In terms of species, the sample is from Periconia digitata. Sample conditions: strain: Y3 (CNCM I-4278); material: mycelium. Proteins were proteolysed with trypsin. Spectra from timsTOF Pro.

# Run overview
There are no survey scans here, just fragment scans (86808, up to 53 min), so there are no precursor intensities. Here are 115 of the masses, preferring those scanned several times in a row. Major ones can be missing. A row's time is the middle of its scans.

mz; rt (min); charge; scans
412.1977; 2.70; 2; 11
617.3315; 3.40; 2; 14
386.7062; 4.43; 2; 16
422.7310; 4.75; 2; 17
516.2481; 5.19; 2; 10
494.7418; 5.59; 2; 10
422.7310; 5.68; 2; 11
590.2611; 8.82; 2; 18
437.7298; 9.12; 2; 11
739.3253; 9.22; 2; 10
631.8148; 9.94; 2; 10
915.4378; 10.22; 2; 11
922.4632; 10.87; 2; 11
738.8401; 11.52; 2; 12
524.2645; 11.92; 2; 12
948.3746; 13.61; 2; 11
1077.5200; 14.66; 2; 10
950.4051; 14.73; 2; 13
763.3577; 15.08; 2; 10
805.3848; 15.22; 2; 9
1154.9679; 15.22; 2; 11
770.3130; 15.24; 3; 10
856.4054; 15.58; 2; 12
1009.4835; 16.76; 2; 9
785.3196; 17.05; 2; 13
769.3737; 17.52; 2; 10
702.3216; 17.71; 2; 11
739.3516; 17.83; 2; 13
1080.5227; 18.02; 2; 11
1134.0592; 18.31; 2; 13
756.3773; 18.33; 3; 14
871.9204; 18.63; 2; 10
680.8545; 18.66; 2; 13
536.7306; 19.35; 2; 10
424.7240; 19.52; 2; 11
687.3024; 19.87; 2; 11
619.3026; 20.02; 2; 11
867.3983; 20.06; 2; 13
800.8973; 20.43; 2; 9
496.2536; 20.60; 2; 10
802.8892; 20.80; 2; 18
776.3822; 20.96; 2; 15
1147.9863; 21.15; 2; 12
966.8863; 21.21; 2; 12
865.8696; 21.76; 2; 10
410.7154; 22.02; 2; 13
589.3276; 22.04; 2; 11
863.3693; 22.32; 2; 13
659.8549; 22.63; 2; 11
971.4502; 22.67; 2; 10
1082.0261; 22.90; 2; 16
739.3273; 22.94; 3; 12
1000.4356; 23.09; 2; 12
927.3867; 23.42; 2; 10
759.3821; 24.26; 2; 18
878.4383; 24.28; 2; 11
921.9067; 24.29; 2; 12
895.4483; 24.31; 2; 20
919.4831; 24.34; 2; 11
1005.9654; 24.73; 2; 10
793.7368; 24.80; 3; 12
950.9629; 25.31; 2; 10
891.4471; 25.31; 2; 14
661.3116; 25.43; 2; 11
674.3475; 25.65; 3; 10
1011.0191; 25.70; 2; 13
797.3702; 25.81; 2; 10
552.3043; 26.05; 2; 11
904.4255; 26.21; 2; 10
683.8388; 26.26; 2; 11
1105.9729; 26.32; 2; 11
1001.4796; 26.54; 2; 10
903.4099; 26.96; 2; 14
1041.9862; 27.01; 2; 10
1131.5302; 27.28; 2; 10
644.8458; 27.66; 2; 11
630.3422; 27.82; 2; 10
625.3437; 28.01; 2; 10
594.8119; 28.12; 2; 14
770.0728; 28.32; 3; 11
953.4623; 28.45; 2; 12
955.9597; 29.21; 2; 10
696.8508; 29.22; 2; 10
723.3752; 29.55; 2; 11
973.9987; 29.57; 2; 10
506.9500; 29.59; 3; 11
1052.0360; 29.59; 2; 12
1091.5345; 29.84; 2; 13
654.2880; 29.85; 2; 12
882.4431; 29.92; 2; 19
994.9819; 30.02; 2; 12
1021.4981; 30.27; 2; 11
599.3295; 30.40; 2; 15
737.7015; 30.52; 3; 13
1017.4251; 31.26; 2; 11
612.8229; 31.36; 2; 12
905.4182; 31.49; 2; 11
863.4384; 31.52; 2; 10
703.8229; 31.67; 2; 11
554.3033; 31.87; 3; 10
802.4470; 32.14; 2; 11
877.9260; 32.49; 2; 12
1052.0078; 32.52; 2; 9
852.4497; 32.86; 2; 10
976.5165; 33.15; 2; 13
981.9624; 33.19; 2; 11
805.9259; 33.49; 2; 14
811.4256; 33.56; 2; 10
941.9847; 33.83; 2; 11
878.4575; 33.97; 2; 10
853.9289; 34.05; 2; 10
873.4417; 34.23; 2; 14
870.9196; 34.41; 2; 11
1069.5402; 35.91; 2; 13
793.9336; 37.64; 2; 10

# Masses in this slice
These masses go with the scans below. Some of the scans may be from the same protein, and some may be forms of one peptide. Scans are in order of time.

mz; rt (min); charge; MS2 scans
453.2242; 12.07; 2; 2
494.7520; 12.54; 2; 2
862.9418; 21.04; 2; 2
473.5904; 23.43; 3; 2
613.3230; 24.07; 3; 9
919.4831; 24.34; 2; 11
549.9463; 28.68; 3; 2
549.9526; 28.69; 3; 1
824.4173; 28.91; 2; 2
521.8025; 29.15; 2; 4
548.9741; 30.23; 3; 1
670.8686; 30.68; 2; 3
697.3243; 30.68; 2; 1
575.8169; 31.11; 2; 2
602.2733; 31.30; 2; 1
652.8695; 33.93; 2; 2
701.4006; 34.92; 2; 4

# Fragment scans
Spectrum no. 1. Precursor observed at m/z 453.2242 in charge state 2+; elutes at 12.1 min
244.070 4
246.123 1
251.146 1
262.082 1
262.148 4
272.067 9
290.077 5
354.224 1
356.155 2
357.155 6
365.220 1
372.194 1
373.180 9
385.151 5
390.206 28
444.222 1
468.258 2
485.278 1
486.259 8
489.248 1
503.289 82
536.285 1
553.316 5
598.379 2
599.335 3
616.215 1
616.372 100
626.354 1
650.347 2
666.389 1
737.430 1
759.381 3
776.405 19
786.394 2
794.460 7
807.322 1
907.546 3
Identified fragments: 262.15 is y2; 390.21 is y3; 503.29 is y4; 616.37 is y5; 776.41 is y6; 290.08 is b2; 372.19 is y3-H2O; 373.18 is y3-NH3; 485.28 is y4-H2O; 486.26 is y4-NH3; 759.38 is y6-NH3; 272.07 is b2-H2O; 385.15 is b3-H2O; 262.08 is a2; 444.22 is precursor-H2O++
Candidate: EC(+57.02)ILQSR
ID confidence: very high
Protein: Pyruvate decarboxylase (PDIGIT_LOCUS11556, A0A9W4UQC2)

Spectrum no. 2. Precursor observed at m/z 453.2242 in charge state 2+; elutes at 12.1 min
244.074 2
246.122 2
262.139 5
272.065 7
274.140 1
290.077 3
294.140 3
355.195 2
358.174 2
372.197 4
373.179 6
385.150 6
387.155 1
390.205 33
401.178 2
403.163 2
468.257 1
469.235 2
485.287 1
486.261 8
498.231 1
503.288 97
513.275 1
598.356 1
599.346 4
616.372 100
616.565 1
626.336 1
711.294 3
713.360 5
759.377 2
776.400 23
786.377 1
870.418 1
Same precursor as scan 1 and at about the same time. Recurring here: that scan's b2, y3, y4, y5 and y6.
Identified fragments: 390.21 is y3; 503.29 is y4; 616.37 is y5; 776.40 is y6; 290.08 is b2; 403.16 is b3; 372.20 is y3-H2O; 373.18 is y3-NH3; 486.26 is y4-NH3; 598.36 is y5-H2O; 599.35 is y5-NH3; 759.38 is y6-NH3; 272.07 is b2-H2O; 385.15 is b3-H2O; 498.23 is b4-H2O
Candidate: EC(+57.02)ILQSR
ID confidence: very high
Protein: Pyruvate decarboxylase (PDIGIT_LOCUS11556, A0A9W4UQC2)

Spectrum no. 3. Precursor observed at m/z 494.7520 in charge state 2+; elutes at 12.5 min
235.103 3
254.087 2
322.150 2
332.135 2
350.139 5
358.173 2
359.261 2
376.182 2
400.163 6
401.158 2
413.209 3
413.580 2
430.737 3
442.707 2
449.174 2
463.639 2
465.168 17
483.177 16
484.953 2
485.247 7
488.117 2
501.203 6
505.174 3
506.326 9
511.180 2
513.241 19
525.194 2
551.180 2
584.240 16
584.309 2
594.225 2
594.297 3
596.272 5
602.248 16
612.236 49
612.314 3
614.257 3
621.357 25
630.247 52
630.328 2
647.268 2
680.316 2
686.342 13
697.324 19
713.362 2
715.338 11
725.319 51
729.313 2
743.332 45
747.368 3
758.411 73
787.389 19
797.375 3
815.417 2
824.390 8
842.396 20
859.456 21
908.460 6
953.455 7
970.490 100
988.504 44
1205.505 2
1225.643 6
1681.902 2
Identified fragments: 359.26 is y3; 506.33 is y4; 621.36 is y5; 758.41 is y6; 859.46 is y7; 483.18 is b4; 630.25 is b5; 743.33 is b6; 842.40 is b7; 350.14 is b3-H2O; 465.17 is b4-H2O; 612.24 is b5-H2O; 725.32 is b6-H2O; 824.39 is b7-H2O; 602.25 is a5; 715.34 is a6; 988.50 is precursor; 376.18 is int. DFI; 501.20 is int. THDF; 513.24 is int. HDFI
Candidate: ETHDFIVK
ID confidence: very high
Protein: Pyruvate decarboxylase (PDIGIT_LOCUS11556, A0A9W4UQC2)

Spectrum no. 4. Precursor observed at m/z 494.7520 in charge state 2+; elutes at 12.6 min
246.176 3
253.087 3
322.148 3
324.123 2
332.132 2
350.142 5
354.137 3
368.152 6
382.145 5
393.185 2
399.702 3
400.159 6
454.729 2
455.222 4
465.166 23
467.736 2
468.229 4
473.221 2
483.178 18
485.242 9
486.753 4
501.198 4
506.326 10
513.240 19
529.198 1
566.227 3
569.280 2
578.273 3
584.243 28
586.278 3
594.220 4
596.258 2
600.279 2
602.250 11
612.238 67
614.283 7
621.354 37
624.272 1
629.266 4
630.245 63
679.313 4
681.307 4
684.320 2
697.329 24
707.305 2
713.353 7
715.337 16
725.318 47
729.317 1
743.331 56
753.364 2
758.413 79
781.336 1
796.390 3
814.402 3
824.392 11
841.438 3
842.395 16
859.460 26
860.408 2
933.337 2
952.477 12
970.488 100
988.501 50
The same precursor as scan 3 and at about the same time. Recurring here: scan 3's b4, b5, b6, b7, y4, y5, y6 and y7.
Identified fragments: 246.18 is y2; 506.33 is y4; 621.35 is y5; 758.41 is y6; 859.46 is y7; 368.15 is b3; 483.18 is b4; 630.25 is b5; 743.33 is b6; 842.40 is b7; 350.14 is b3-H2O; 465.17 is b4-H2O; 612.24 is b5-H2O; 725.32 is b6-H2O; 824.39 is b7-H2O; 602.25 is a5; 715.34 is a6; 814.40 is a7; 988.50 is precursor; 354.14 is int. THD; 400.16 is int. HDF; 513.24 is int. HDFI
Candidate: ETHDFIVK
ID confidence: very high
Protein: Pyruvate decarboxylase (PDIGIT_LOCUS11556, A0A9W4UQC2)

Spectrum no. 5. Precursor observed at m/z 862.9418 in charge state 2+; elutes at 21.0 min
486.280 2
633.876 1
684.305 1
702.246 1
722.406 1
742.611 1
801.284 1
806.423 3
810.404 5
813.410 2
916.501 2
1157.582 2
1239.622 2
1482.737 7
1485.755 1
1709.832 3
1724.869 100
Identified fragments: 810.40 is y7; 1157.58 is y10; 1482.74 is y13
Candidate: NKPLDLAYPPNEPEK
ID confidence: low
Protein: Pyruvate decarboxylase (PDIGIT_LOCUS11556, A0A9W4UQC2), if the peptide is right

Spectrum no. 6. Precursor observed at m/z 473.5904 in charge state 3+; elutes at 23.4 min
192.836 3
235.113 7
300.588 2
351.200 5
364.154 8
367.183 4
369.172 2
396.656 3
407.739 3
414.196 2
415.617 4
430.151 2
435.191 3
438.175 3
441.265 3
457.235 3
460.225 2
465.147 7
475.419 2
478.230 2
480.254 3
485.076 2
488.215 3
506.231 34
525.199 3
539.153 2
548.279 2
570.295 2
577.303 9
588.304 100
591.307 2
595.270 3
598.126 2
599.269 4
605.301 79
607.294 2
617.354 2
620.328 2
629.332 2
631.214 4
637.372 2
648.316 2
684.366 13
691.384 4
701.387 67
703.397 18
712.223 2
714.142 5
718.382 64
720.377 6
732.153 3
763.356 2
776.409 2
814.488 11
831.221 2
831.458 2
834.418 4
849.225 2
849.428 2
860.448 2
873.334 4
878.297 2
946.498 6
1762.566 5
Identified fragments: 588.30 is y5; 701.39 is y6; 351.20 is y6++; 814.49 is y7; 407.74 is y7++; 235.11 is b2; 364.15 is b3; 435.19 is b4; 506.23 is b5; 605.30 is b6; 718.38 is b7; 831.46 is b8; 946.50 is b9; 570.30 is y5-H2O; 684.37 is y6-NH3; 488.22 is b5-H2O; 577.30 is a6; 414.20 is int. IDNA; 441.27 is int. VLID
Candidate: PHEAAVLIDNAIR
ID confidence: very high
Protein: Pyruvate decarboxylase (PDIGIT_LOCUS11556, A0A9W4UQC2)

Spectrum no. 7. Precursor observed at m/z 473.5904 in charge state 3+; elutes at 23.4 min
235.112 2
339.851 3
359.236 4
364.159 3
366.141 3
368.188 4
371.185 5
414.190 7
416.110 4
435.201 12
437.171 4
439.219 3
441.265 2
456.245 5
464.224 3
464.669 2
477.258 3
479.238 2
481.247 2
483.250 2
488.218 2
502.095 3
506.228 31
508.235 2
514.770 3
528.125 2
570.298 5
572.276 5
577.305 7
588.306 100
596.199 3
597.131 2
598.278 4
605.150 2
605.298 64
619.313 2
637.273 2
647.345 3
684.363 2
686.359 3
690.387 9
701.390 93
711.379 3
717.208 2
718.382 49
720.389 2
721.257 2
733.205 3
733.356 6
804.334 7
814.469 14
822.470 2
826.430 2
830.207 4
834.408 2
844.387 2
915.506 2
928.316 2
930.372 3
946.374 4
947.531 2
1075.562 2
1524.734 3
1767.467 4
Same precursor as scan 6 and at about the same time. Recurring here: scan 6's b3, b4, b5, b6, b7, y5, y6 and y7.
Identified fragments: 359.24 is y3; 588.31 is y5; 701.39 is y6; 814.47 is y7; 364.16 is b3; 435.20 is b4; 506.23 is b5; 605.30 is b6; 718.38 is b7; 456.25 is y4-NH3; 570.30 is y5-H2O; 684.36 is y6-NH3; 488.22 is b5-H2O; 577.31 is a6; 690.39 is a7; 441.27 is int. VLID
Candidate: PHEAAVLIDNAIR
ID confidence: very high
Protein: Pyruvate decarboxylase (PDIGIT_LOCUS11556, A0A9W4UQC2)

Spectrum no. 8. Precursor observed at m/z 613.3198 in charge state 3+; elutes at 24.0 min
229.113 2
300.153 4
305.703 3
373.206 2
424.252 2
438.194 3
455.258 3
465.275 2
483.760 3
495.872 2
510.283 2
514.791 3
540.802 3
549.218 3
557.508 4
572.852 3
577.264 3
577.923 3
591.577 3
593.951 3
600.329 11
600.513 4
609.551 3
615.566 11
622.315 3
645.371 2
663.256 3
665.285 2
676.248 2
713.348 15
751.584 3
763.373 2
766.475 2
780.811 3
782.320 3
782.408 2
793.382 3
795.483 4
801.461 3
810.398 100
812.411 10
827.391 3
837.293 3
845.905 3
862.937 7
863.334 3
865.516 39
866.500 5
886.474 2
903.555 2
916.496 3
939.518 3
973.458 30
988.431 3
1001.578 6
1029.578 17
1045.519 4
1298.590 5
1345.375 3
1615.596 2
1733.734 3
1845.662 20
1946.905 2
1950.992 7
Identified fragments: 373.21 is y3; 713.35 is y6; 810.40 is y7; 973.46 is y8; 862.94 is y15++; 865.52 is b8; 514.79 is b9++; 793.38 is y7-NH3; 424.25 is b8-H2O++; 300.15 is int. DLA; 438.19 is int. PPNE
Candidate: LNKPLDLAYPPNEPEK
ID confidence: high
Protein: Pyruvate decarboxylase (PDIGIT_LOCUS11556, A0A9W4UQC2)

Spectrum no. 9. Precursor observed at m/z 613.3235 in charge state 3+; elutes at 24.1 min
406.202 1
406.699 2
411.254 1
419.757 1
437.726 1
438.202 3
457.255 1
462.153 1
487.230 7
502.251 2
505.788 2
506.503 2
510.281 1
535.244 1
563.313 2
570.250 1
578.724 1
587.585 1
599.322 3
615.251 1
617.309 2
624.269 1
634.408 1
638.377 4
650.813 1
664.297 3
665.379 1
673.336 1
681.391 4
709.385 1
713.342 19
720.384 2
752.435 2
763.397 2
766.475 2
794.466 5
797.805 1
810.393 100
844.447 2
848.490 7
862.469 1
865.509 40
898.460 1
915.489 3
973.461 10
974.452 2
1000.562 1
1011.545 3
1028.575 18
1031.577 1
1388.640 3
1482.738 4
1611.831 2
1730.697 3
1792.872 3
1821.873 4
The same precursor as scan 8 and at about the same time. The peaks in common include scan 8's b8, y6, y7 and y8.
Identified fragments: 502.25 is y4; 713.34 is y6; 810.39 is y7; 973.46 is y8; 487.23 is y8++; 1482.74 is y13; 681.39 is b6; 794.47 is b7; 865.51 is b8; 1028.58 is b9; 563.31 is b10++; 848.49 is b8-NH3; 1011.55 is b9-NH3; 505.79 is b9-H2O++; 766.48 is a7; 535.24 is int. PPNEP
Candidate: LNKPLDLAYPPNEPEK
ID confidence: high
Protein: Pyruvate decarboxylase (PDIGIT_LOCUS11556, A0A9W4UQC2)

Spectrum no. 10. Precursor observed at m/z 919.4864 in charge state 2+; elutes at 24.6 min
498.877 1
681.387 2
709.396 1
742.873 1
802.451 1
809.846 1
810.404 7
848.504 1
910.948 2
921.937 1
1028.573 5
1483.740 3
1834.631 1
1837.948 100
Same neutral mass as scan 9, in a different charge state. Recurring here: that scan's b6, b9 and y7.
Identified fragments: 810.40 is y7; 681.39 is b6; 1028.57 is b9; 848.50 is b8-NH3
Candidate: LNKPLDLAYPPNEPEK
ID confidence: low
Protein: Pyruvate decarboxylase (PDIGIT_LOCUS11556, A0A9W4UQC2), if the peptide is right

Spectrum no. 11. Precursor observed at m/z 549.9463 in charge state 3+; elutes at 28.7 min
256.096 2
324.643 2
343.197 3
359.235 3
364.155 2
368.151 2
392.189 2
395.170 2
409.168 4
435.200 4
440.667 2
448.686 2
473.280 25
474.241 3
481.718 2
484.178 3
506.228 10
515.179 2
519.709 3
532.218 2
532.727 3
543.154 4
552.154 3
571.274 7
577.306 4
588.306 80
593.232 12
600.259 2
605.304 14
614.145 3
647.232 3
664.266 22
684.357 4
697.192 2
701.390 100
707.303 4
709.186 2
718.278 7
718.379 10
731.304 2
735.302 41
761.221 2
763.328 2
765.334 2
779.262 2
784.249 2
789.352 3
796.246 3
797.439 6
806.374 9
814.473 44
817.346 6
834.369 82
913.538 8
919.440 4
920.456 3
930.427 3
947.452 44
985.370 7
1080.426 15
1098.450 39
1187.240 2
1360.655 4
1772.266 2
Compared with scan 6, this peptide measures about 229.07 Da heavier. The peaks in common include scan 6's y5, y6 and y7. Moved by the same mass: scan 6's b3 to 593.23 (b5 here), b4 to 664.27 (b6 here), b5 to 735.30 (b7 here), b6 to 834.37 (b8 here), b7 to 947.45 (b9 here).
Identified fragments: 359.24 is y3; 473.28 is y4; 588.31 is y5; 701.39 is y6; 814.47 is y7; 913.54 is y8; 593.23 is b5; 664.27 is b6; 735.30 is b7; 368.15 is b7++; 834.37 is b8; 947.45 is b9; 1360.66 is b13; 571.27 is y5-NH3; 684.36 is y6-NH3; 797.44 is y7-NH3; 647.23 is b6-NH3; 718.28 is b7-NH3; 817.35 is b8-NH3; 930.43 is b9-NH3; 707.30 is a7; 806.37 is a8; 605.30 is int. PHEAAV
Candidate: NDPHEAAVLIDNAIR
ID confidence: very high
Protein: Pyruvate decarboxylase (PDIGIT_LOCUS11556, A0A9W4UQC2)

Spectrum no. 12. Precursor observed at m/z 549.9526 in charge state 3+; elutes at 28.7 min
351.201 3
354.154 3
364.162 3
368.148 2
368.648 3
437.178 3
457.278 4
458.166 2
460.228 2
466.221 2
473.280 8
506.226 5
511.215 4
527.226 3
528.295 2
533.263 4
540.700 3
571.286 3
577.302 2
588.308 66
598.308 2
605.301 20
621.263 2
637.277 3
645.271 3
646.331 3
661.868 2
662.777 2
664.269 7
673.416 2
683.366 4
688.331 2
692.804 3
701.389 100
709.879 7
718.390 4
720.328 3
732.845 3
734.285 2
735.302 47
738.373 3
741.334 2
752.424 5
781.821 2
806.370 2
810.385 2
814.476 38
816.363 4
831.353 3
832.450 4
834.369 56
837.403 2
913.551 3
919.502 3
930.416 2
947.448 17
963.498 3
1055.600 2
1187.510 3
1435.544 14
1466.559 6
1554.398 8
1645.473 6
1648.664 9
Same precursor as scan 11 and at about the same time. Recurring here: that scan's b7, b8, b9, y4, y5, y6, y7 and y8.
Identified fragments: 473.28 is y4; 588.31 is y5; 701.39 is y6; 351.20 is y6++; 814.48 is y7; 913.55 is y8; 457.28 is y8++; 1055.60 is y10; 709.88 is y13++; 664.27 is b6; 735.30 is b7; 834.37 is b8; 947.45 is b9; 571.29 is y5-NH3; 816.36 is b8-H2O; 930.42 is b9-NH3; 806.37 is a8; 364.16 is int. PHE; 605.30 is int. PHEAAV
Candidate: NDPHEAAVLIDNAIR
ID confidence: very high
Protein: Pyruvate decarboxylase (PDIGIT_LOCUS11556, A0A9W4UQC2)

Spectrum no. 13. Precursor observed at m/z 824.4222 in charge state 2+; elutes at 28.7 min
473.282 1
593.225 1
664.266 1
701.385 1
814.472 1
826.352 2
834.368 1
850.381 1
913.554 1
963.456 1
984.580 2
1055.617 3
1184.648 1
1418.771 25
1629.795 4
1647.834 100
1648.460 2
The same neutral mass as scan 12, at another charge and at about the same time. Recurring here: scan 12's b6, b8, y4, y6, y7, y8 and y10.
Identified fragments: 473.28 is y4; 701.39 is y6; 814.47 is y7; 913.55 is y8; 984.58 is y9; 1055.62 is y10; 1184.65 is y11; 1418.77 is y13; 593.23 is b5; 664.27 is b6; 834.37 is b8; 1647.83 is precursor
Candidate: NDPHEAAVLIDNAIR
ID confidence: very high
Protein: Pyruvate decarboxylase (PDIGIT_LOCUS11556, A0A9W4UQC2)

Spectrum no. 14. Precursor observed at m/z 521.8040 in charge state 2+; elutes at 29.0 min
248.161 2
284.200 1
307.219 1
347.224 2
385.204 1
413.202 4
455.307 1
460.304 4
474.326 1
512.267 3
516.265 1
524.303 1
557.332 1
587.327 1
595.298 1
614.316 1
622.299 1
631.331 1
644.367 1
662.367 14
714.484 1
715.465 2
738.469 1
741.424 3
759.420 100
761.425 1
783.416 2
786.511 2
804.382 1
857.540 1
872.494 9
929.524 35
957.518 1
Identified fragments: 248.16 is y2; 347.22 is y3; 460.30 is y4; 662.37 is y6; 759.42 is y7; 872.49 is y8; 929.52 is y9; 284.20 is b3; 557.33 is y5-H2O; 644.37 is y6-H2O; 741.42 is y7-H2O; 413.20 is int. LPSD; 512.27 is int. PSDLV
Candidate: IGLPSDLVTK
ID confidence: very high
Protein: Pyruvate decarboxylase (PDIGIT_LOCUS11556, A0A9W4UQC2)

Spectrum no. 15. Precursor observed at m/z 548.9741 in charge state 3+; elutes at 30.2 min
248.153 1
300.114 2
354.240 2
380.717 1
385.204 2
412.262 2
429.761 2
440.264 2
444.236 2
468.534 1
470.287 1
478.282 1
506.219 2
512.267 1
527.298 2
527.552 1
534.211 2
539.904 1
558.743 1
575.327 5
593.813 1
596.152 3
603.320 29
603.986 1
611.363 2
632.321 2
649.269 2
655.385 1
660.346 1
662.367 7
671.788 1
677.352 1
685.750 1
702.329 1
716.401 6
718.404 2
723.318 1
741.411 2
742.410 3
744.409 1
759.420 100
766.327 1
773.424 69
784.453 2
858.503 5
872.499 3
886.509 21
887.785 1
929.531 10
Compared with scan 14, the neutral mass is about 602.31 Da heavier. Recurring here: scan 14's y6, y7, y8 and y9. Shifted by that mass: that scan's b3 to 886.51 (b8 here).
Identified fragments: 662.37 is y6; 759.42 is y7; 872.50 is y8; 929.53 is y9; 603.32 is b5; 716.40 is b6; 773.42 is b7; 886.51 is b8; 741.41 is y7-H2O; 575.33 is a5; 300.11 is int. PSD; 512.27 is int. PSDLV
Candidate: SRPVYIGLPSDLVTK
ID confidence: high
Protein: Pyruvate decarboxylase (PDIGIT_LOCUS11556, A0A9W4UQC2)

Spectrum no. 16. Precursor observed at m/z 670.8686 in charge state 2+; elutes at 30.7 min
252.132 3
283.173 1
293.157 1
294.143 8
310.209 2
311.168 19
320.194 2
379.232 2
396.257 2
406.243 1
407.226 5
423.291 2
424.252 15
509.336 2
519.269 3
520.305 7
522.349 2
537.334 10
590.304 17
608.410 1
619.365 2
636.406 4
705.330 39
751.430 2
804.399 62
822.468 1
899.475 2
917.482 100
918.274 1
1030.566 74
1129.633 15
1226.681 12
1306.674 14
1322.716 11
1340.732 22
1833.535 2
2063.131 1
Identified fragments: 519.27 is y4; 590.30 is y5; 705.33 is y6; 804.40 is y7; 917.48 is y8; 1030.57 is y9; 1129.63 is y10; 1226.68 is y11; 311.17 is b3; 424.25 is b4; 537.33 is b5; 636.41 is b6; 751.43 is b7; 822.47 is b8; 899.48 is y8-H2O; 293.16 is b3-H2O; 294.14 is b3-NH3; 406.24 is b4-H2O; 407.23 is b4-NH3; 520.31 is b5-NH3; 283.17 is a3; 396.26 is a4; 608.41 is a6; 1340.73 is precursor; 310.21 is int. PVI; 423.29 is int. PVIL
Candidate: NPVILVDAC(+57.02)AIR
ID confidence: very high
Protein: Pyruvate decarboxylase (PDIGIT_LOCUS11556, A0A9W4UQC2)

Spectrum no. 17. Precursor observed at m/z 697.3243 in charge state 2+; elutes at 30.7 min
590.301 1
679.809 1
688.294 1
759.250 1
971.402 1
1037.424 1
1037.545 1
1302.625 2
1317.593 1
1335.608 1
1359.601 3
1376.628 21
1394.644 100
Identified fragments: 590.30 is y5
Candidate: NPVILVDAC(+57.02)AIR + an iron(III) ion in place of three protons (+52.911 Da) (site open)
ID confidence: low
Protein: Pyruvate decarboxylase (PDIGIT_LOCUS11556, A0A9W4UQC2), if the peptide is right

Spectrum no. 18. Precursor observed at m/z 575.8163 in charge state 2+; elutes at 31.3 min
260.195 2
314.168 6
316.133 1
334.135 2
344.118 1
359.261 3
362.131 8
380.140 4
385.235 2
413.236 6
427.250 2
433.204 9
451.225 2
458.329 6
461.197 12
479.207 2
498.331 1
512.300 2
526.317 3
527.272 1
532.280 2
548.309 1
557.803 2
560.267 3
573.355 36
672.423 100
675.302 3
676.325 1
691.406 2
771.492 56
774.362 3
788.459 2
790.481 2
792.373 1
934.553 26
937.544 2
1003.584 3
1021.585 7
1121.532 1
Identified fragments: 260.20 is y2; 359.26 is y3; 458.33 is y4; 573.36 is y5; 672.42 is y6; 771.49 is y7; 934.55 is y8; 1021.59 is y9; 380.14 is b3; 479.21 is b4; 792.37 is b7; 1003.58 is y9-H2O; 362.13 is b3-H2O; 461.20 is b4-H2O; 560.27 is b5-H2O; 774.36 is b7-H2O; 314.17 is int. VVD; 413.24 is int. VVDV; 427.25 is int. DVVL
Candidate: ESYVVDVVLK
ID confidence: very high
Protein: Pyruvate decarboxylase (PDIGIT_LOCUS11556, A0A9W4UQC2)

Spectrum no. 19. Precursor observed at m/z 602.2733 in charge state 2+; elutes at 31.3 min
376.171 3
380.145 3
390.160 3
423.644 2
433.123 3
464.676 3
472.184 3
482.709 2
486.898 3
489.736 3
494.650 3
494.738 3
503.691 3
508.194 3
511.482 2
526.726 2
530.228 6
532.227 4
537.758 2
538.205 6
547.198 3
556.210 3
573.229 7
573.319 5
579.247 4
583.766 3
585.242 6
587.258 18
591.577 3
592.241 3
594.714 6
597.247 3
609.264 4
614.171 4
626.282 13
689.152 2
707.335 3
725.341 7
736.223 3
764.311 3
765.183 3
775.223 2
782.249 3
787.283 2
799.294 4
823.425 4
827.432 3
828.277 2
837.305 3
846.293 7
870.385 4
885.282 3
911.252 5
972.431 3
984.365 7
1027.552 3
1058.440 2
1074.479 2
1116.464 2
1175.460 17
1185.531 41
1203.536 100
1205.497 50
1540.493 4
Identified fragments: 626.28 is y5; 725.34 is y6; 537.76 is y9++; 380.15 is b3; 707.34 is y6-H2O
Candidate: ESYVVDVVLK, carrying an iron(III) ion in place of three protons (+52.911 Da) at an undetermined site
ID confidence: low
Protein: Pyruvate decarboxylase (PDIGIT_LOCUS11556, A0A9W4UQC2), if the peptide is right

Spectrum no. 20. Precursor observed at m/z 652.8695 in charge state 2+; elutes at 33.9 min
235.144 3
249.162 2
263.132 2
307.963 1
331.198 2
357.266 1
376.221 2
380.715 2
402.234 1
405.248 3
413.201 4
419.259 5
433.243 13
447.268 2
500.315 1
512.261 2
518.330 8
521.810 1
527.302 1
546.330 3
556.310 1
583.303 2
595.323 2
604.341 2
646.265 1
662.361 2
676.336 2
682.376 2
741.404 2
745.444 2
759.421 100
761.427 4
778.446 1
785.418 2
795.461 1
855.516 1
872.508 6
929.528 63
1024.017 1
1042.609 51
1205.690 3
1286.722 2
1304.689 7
Compared with scan 14, the neutral mass is about 262.13 Da heavier. Shared peaks include that scan's y6, y7, y8 and y9. Moved by the same mass: that scan's b3 to 546.33 (b5 here).
Identified fragments: 662.36 is y6; 759.42 is y7; 872.51 is y8; 929.53 is y9; 1042.61 is y10; 521.81 is y10++; 1205.69 is y11; 376.22 is b3; 433.24 is b4; 546.33 is b5; 741.40 is y7-H2O; 235.14 is a2; 405.25 is a4; 518.33 is a5; 413.20 is int. LPSD
Candidate: VYIGLPSDLVTK
ID confidence: very high
Protein: Pyruvate decarboxylase (PDIGIT_LOCUS11556, A0A9W4UQC2)

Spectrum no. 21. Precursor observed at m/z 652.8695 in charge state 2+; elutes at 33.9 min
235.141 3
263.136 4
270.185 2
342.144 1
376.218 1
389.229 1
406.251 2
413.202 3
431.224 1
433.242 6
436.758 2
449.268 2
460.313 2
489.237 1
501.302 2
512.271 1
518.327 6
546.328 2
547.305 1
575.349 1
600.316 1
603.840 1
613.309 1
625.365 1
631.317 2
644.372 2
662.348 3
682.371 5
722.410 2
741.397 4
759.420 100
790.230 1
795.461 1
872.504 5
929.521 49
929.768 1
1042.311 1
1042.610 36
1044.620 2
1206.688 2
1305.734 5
Same precursor as scan 20 and at about the same time. Shared peaks include that scan's b3, b4, b5, y7, y8, y9 and y10.
Identified fragments: 460.31 is y4; 575.35 is y5; 759.42 is y7; 872.50 is y8; 436.76 is y8++; 929.52 is y9; 1042.61 is y10; 263.14 is b2; 376.22 is b3; 433.24 is b4; 546.33 is b5; 741.40 is y7-H2O; 625.37 is b6-H2O; 235.14 is a2; 518.33 is a5; 644.37 is precursor-NH3++; 413.20 is int. LPSD; 512.27 is int. PSDLV
Candidate: VYIGLPSDLVTK
ID confidence: very high
Protein: Pyruvate decarboxylase (PDIGIT_LOCUS11556, A0A9W4UQC2)

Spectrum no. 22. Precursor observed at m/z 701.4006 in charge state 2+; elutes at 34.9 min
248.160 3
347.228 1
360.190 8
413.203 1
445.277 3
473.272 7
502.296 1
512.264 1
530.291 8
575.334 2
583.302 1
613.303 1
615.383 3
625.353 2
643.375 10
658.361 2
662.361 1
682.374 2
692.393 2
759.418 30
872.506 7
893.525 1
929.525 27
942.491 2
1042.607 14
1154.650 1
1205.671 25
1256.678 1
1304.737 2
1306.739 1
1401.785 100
Compared with scan 20, this peptide measures about 97.06 Da heavier. Shared peaks include that scan's y6, y7, y8, y9, y10 and y11. Shifted by that mass: scan 20's b3 to 473.27 (b4 here).
Identified fragments: 248.16 is y2; 347.23 is y3; 575.33 is y5; 662.36 is y6; 759.42 is y7; 872.51 is y8; 929.53 is y9; 1042.61 is y10; 1205.67 is y11; 1304.74 is y12; 360.19 is b3; 473.27 is b4; 530.29 is b5; 643.38 is b6; 942.49 is b9; 1154.65 is b11; 445.28 is a4; 502.30 is a5; 615.38 is a6; 692.39 is precursor-H2O++; 1401.79 is precursor; 413.20 is int. LPSD
Candidate: PVYIGLPSDLVTK
ID confidence: very high
Protein: Pyruvate decarboxylase (PDIGIT_LOCUS11556, A0A9W4UQC2)

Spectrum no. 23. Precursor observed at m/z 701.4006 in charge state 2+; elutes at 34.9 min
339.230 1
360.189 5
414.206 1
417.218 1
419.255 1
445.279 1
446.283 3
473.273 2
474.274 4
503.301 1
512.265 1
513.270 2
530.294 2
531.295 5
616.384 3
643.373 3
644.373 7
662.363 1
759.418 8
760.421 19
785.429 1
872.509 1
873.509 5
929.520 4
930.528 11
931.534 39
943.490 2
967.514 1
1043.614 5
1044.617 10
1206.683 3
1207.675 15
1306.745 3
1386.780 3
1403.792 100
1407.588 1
The same precursor as scan 22 and at about the same time. Recurring here: that scan's b3, b4, b5, b6, y6, y7, y8 and y9.
Identified fragments: 662.36 is y6; 759.42 is y7; 872.51 is y8; 929.52 is y9; 360.19 is b3; 473.27 is b4; 530.29 is b5; 643.37 is b6; 445.28 is a4
Candidate: PVYIGLPSDLVTK
ID confidence: high
Protein: Pyruvate decarboxylase (PDIGIT_LOCUS11556, A0A9W4UQC2)

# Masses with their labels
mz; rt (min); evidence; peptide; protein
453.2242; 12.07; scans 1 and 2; EC(+57.02)ILQSR; Pyruvate decarboxylase (A0A9W4UQC2)
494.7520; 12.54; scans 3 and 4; ETHDFIVK; Pyruvate decarboxylase (A0A9W4UQC2)
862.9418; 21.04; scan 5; NKPLDLAYPPNEPEK (uncertain); Pyruvate decarboxylase (A0A9W4UQC2), if the peptide is right
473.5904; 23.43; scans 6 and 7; PHEAAVLIDNAIR; Pyruvate decarboxylase (A0A9W4UQC2)
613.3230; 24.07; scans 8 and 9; LNKPLDLAYPPNEPEK; Pyruvate decarboxylase (A0A9W4UQC2)
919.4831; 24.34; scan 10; LNKPLDLAYPPNEPEK (uncertain); Pyruvate decarboxylase (A0A9W4UQC2), if the peptide is right
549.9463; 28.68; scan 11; NDPHEAAVLIDNAIR; Pyruvate decarboxylase (A0A9W4UQC2)
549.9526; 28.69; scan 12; NDPHEAAVLIDNAIR; Pyruvate decarboxylase (A0A9W4UQC2)
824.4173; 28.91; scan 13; NDPHEAAVLIDNAIR; Pyruvate decarboxylase (A0A9W4UQC2)
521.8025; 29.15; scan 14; IGLPSDLVTK; Pyruvate decarboxylase (A0A9W4UQC2)
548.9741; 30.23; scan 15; SRPVYIGLPSDLVTK; Pyruvate decarboxylase (A0A9W4UQC2)
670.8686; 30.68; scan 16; NPVILVDAC(+57.02)AIR; Pyruvate decarboxylase (A0A9W4UQC2)
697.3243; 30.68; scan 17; NPVILVDAC(+57.02)AIR with an iron(III) ion in place of three protons (+52.911 Da); the site is not settled (only a guess); Pyruvate decarboxylase (A0A9W4UQC2), if the peptide is right
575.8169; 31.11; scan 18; ESYVVDVVLK; Pyruvate decarboxylase (A0A9W4UQC2)
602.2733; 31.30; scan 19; ESYVVDVVLK + an iron(III) ion in place of three protons (+52.911 Da) (site open) (only a guess); Pyruvate decarboxylase (A0A9W4UQC2), if the peptide is right
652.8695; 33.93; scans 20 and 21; VYIGLPSDLVTK; Pyruvate decarboxylase (A0A9W4UQC2)
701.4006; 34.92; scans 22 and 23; PVYIGLPSDLVTK; Pyruvate decarboxylase (A0A9W4UQC2)

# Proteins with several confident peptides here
- Scans 1, 2, 3, 4, 6, 7, 8, 9, 11, 12, 13, 14, 15, 16, 18, 20, 21, 22 and 23: 11 peptides of Pyruvate decarboxylase (PDIGIT_LOCUS11556, A0A9W4UQC2). These scans cover residues 149-183, 190-215, 222-233 and 239-246 of its 574 residues. Scans 5, 10, 17 and 19 may belong here too.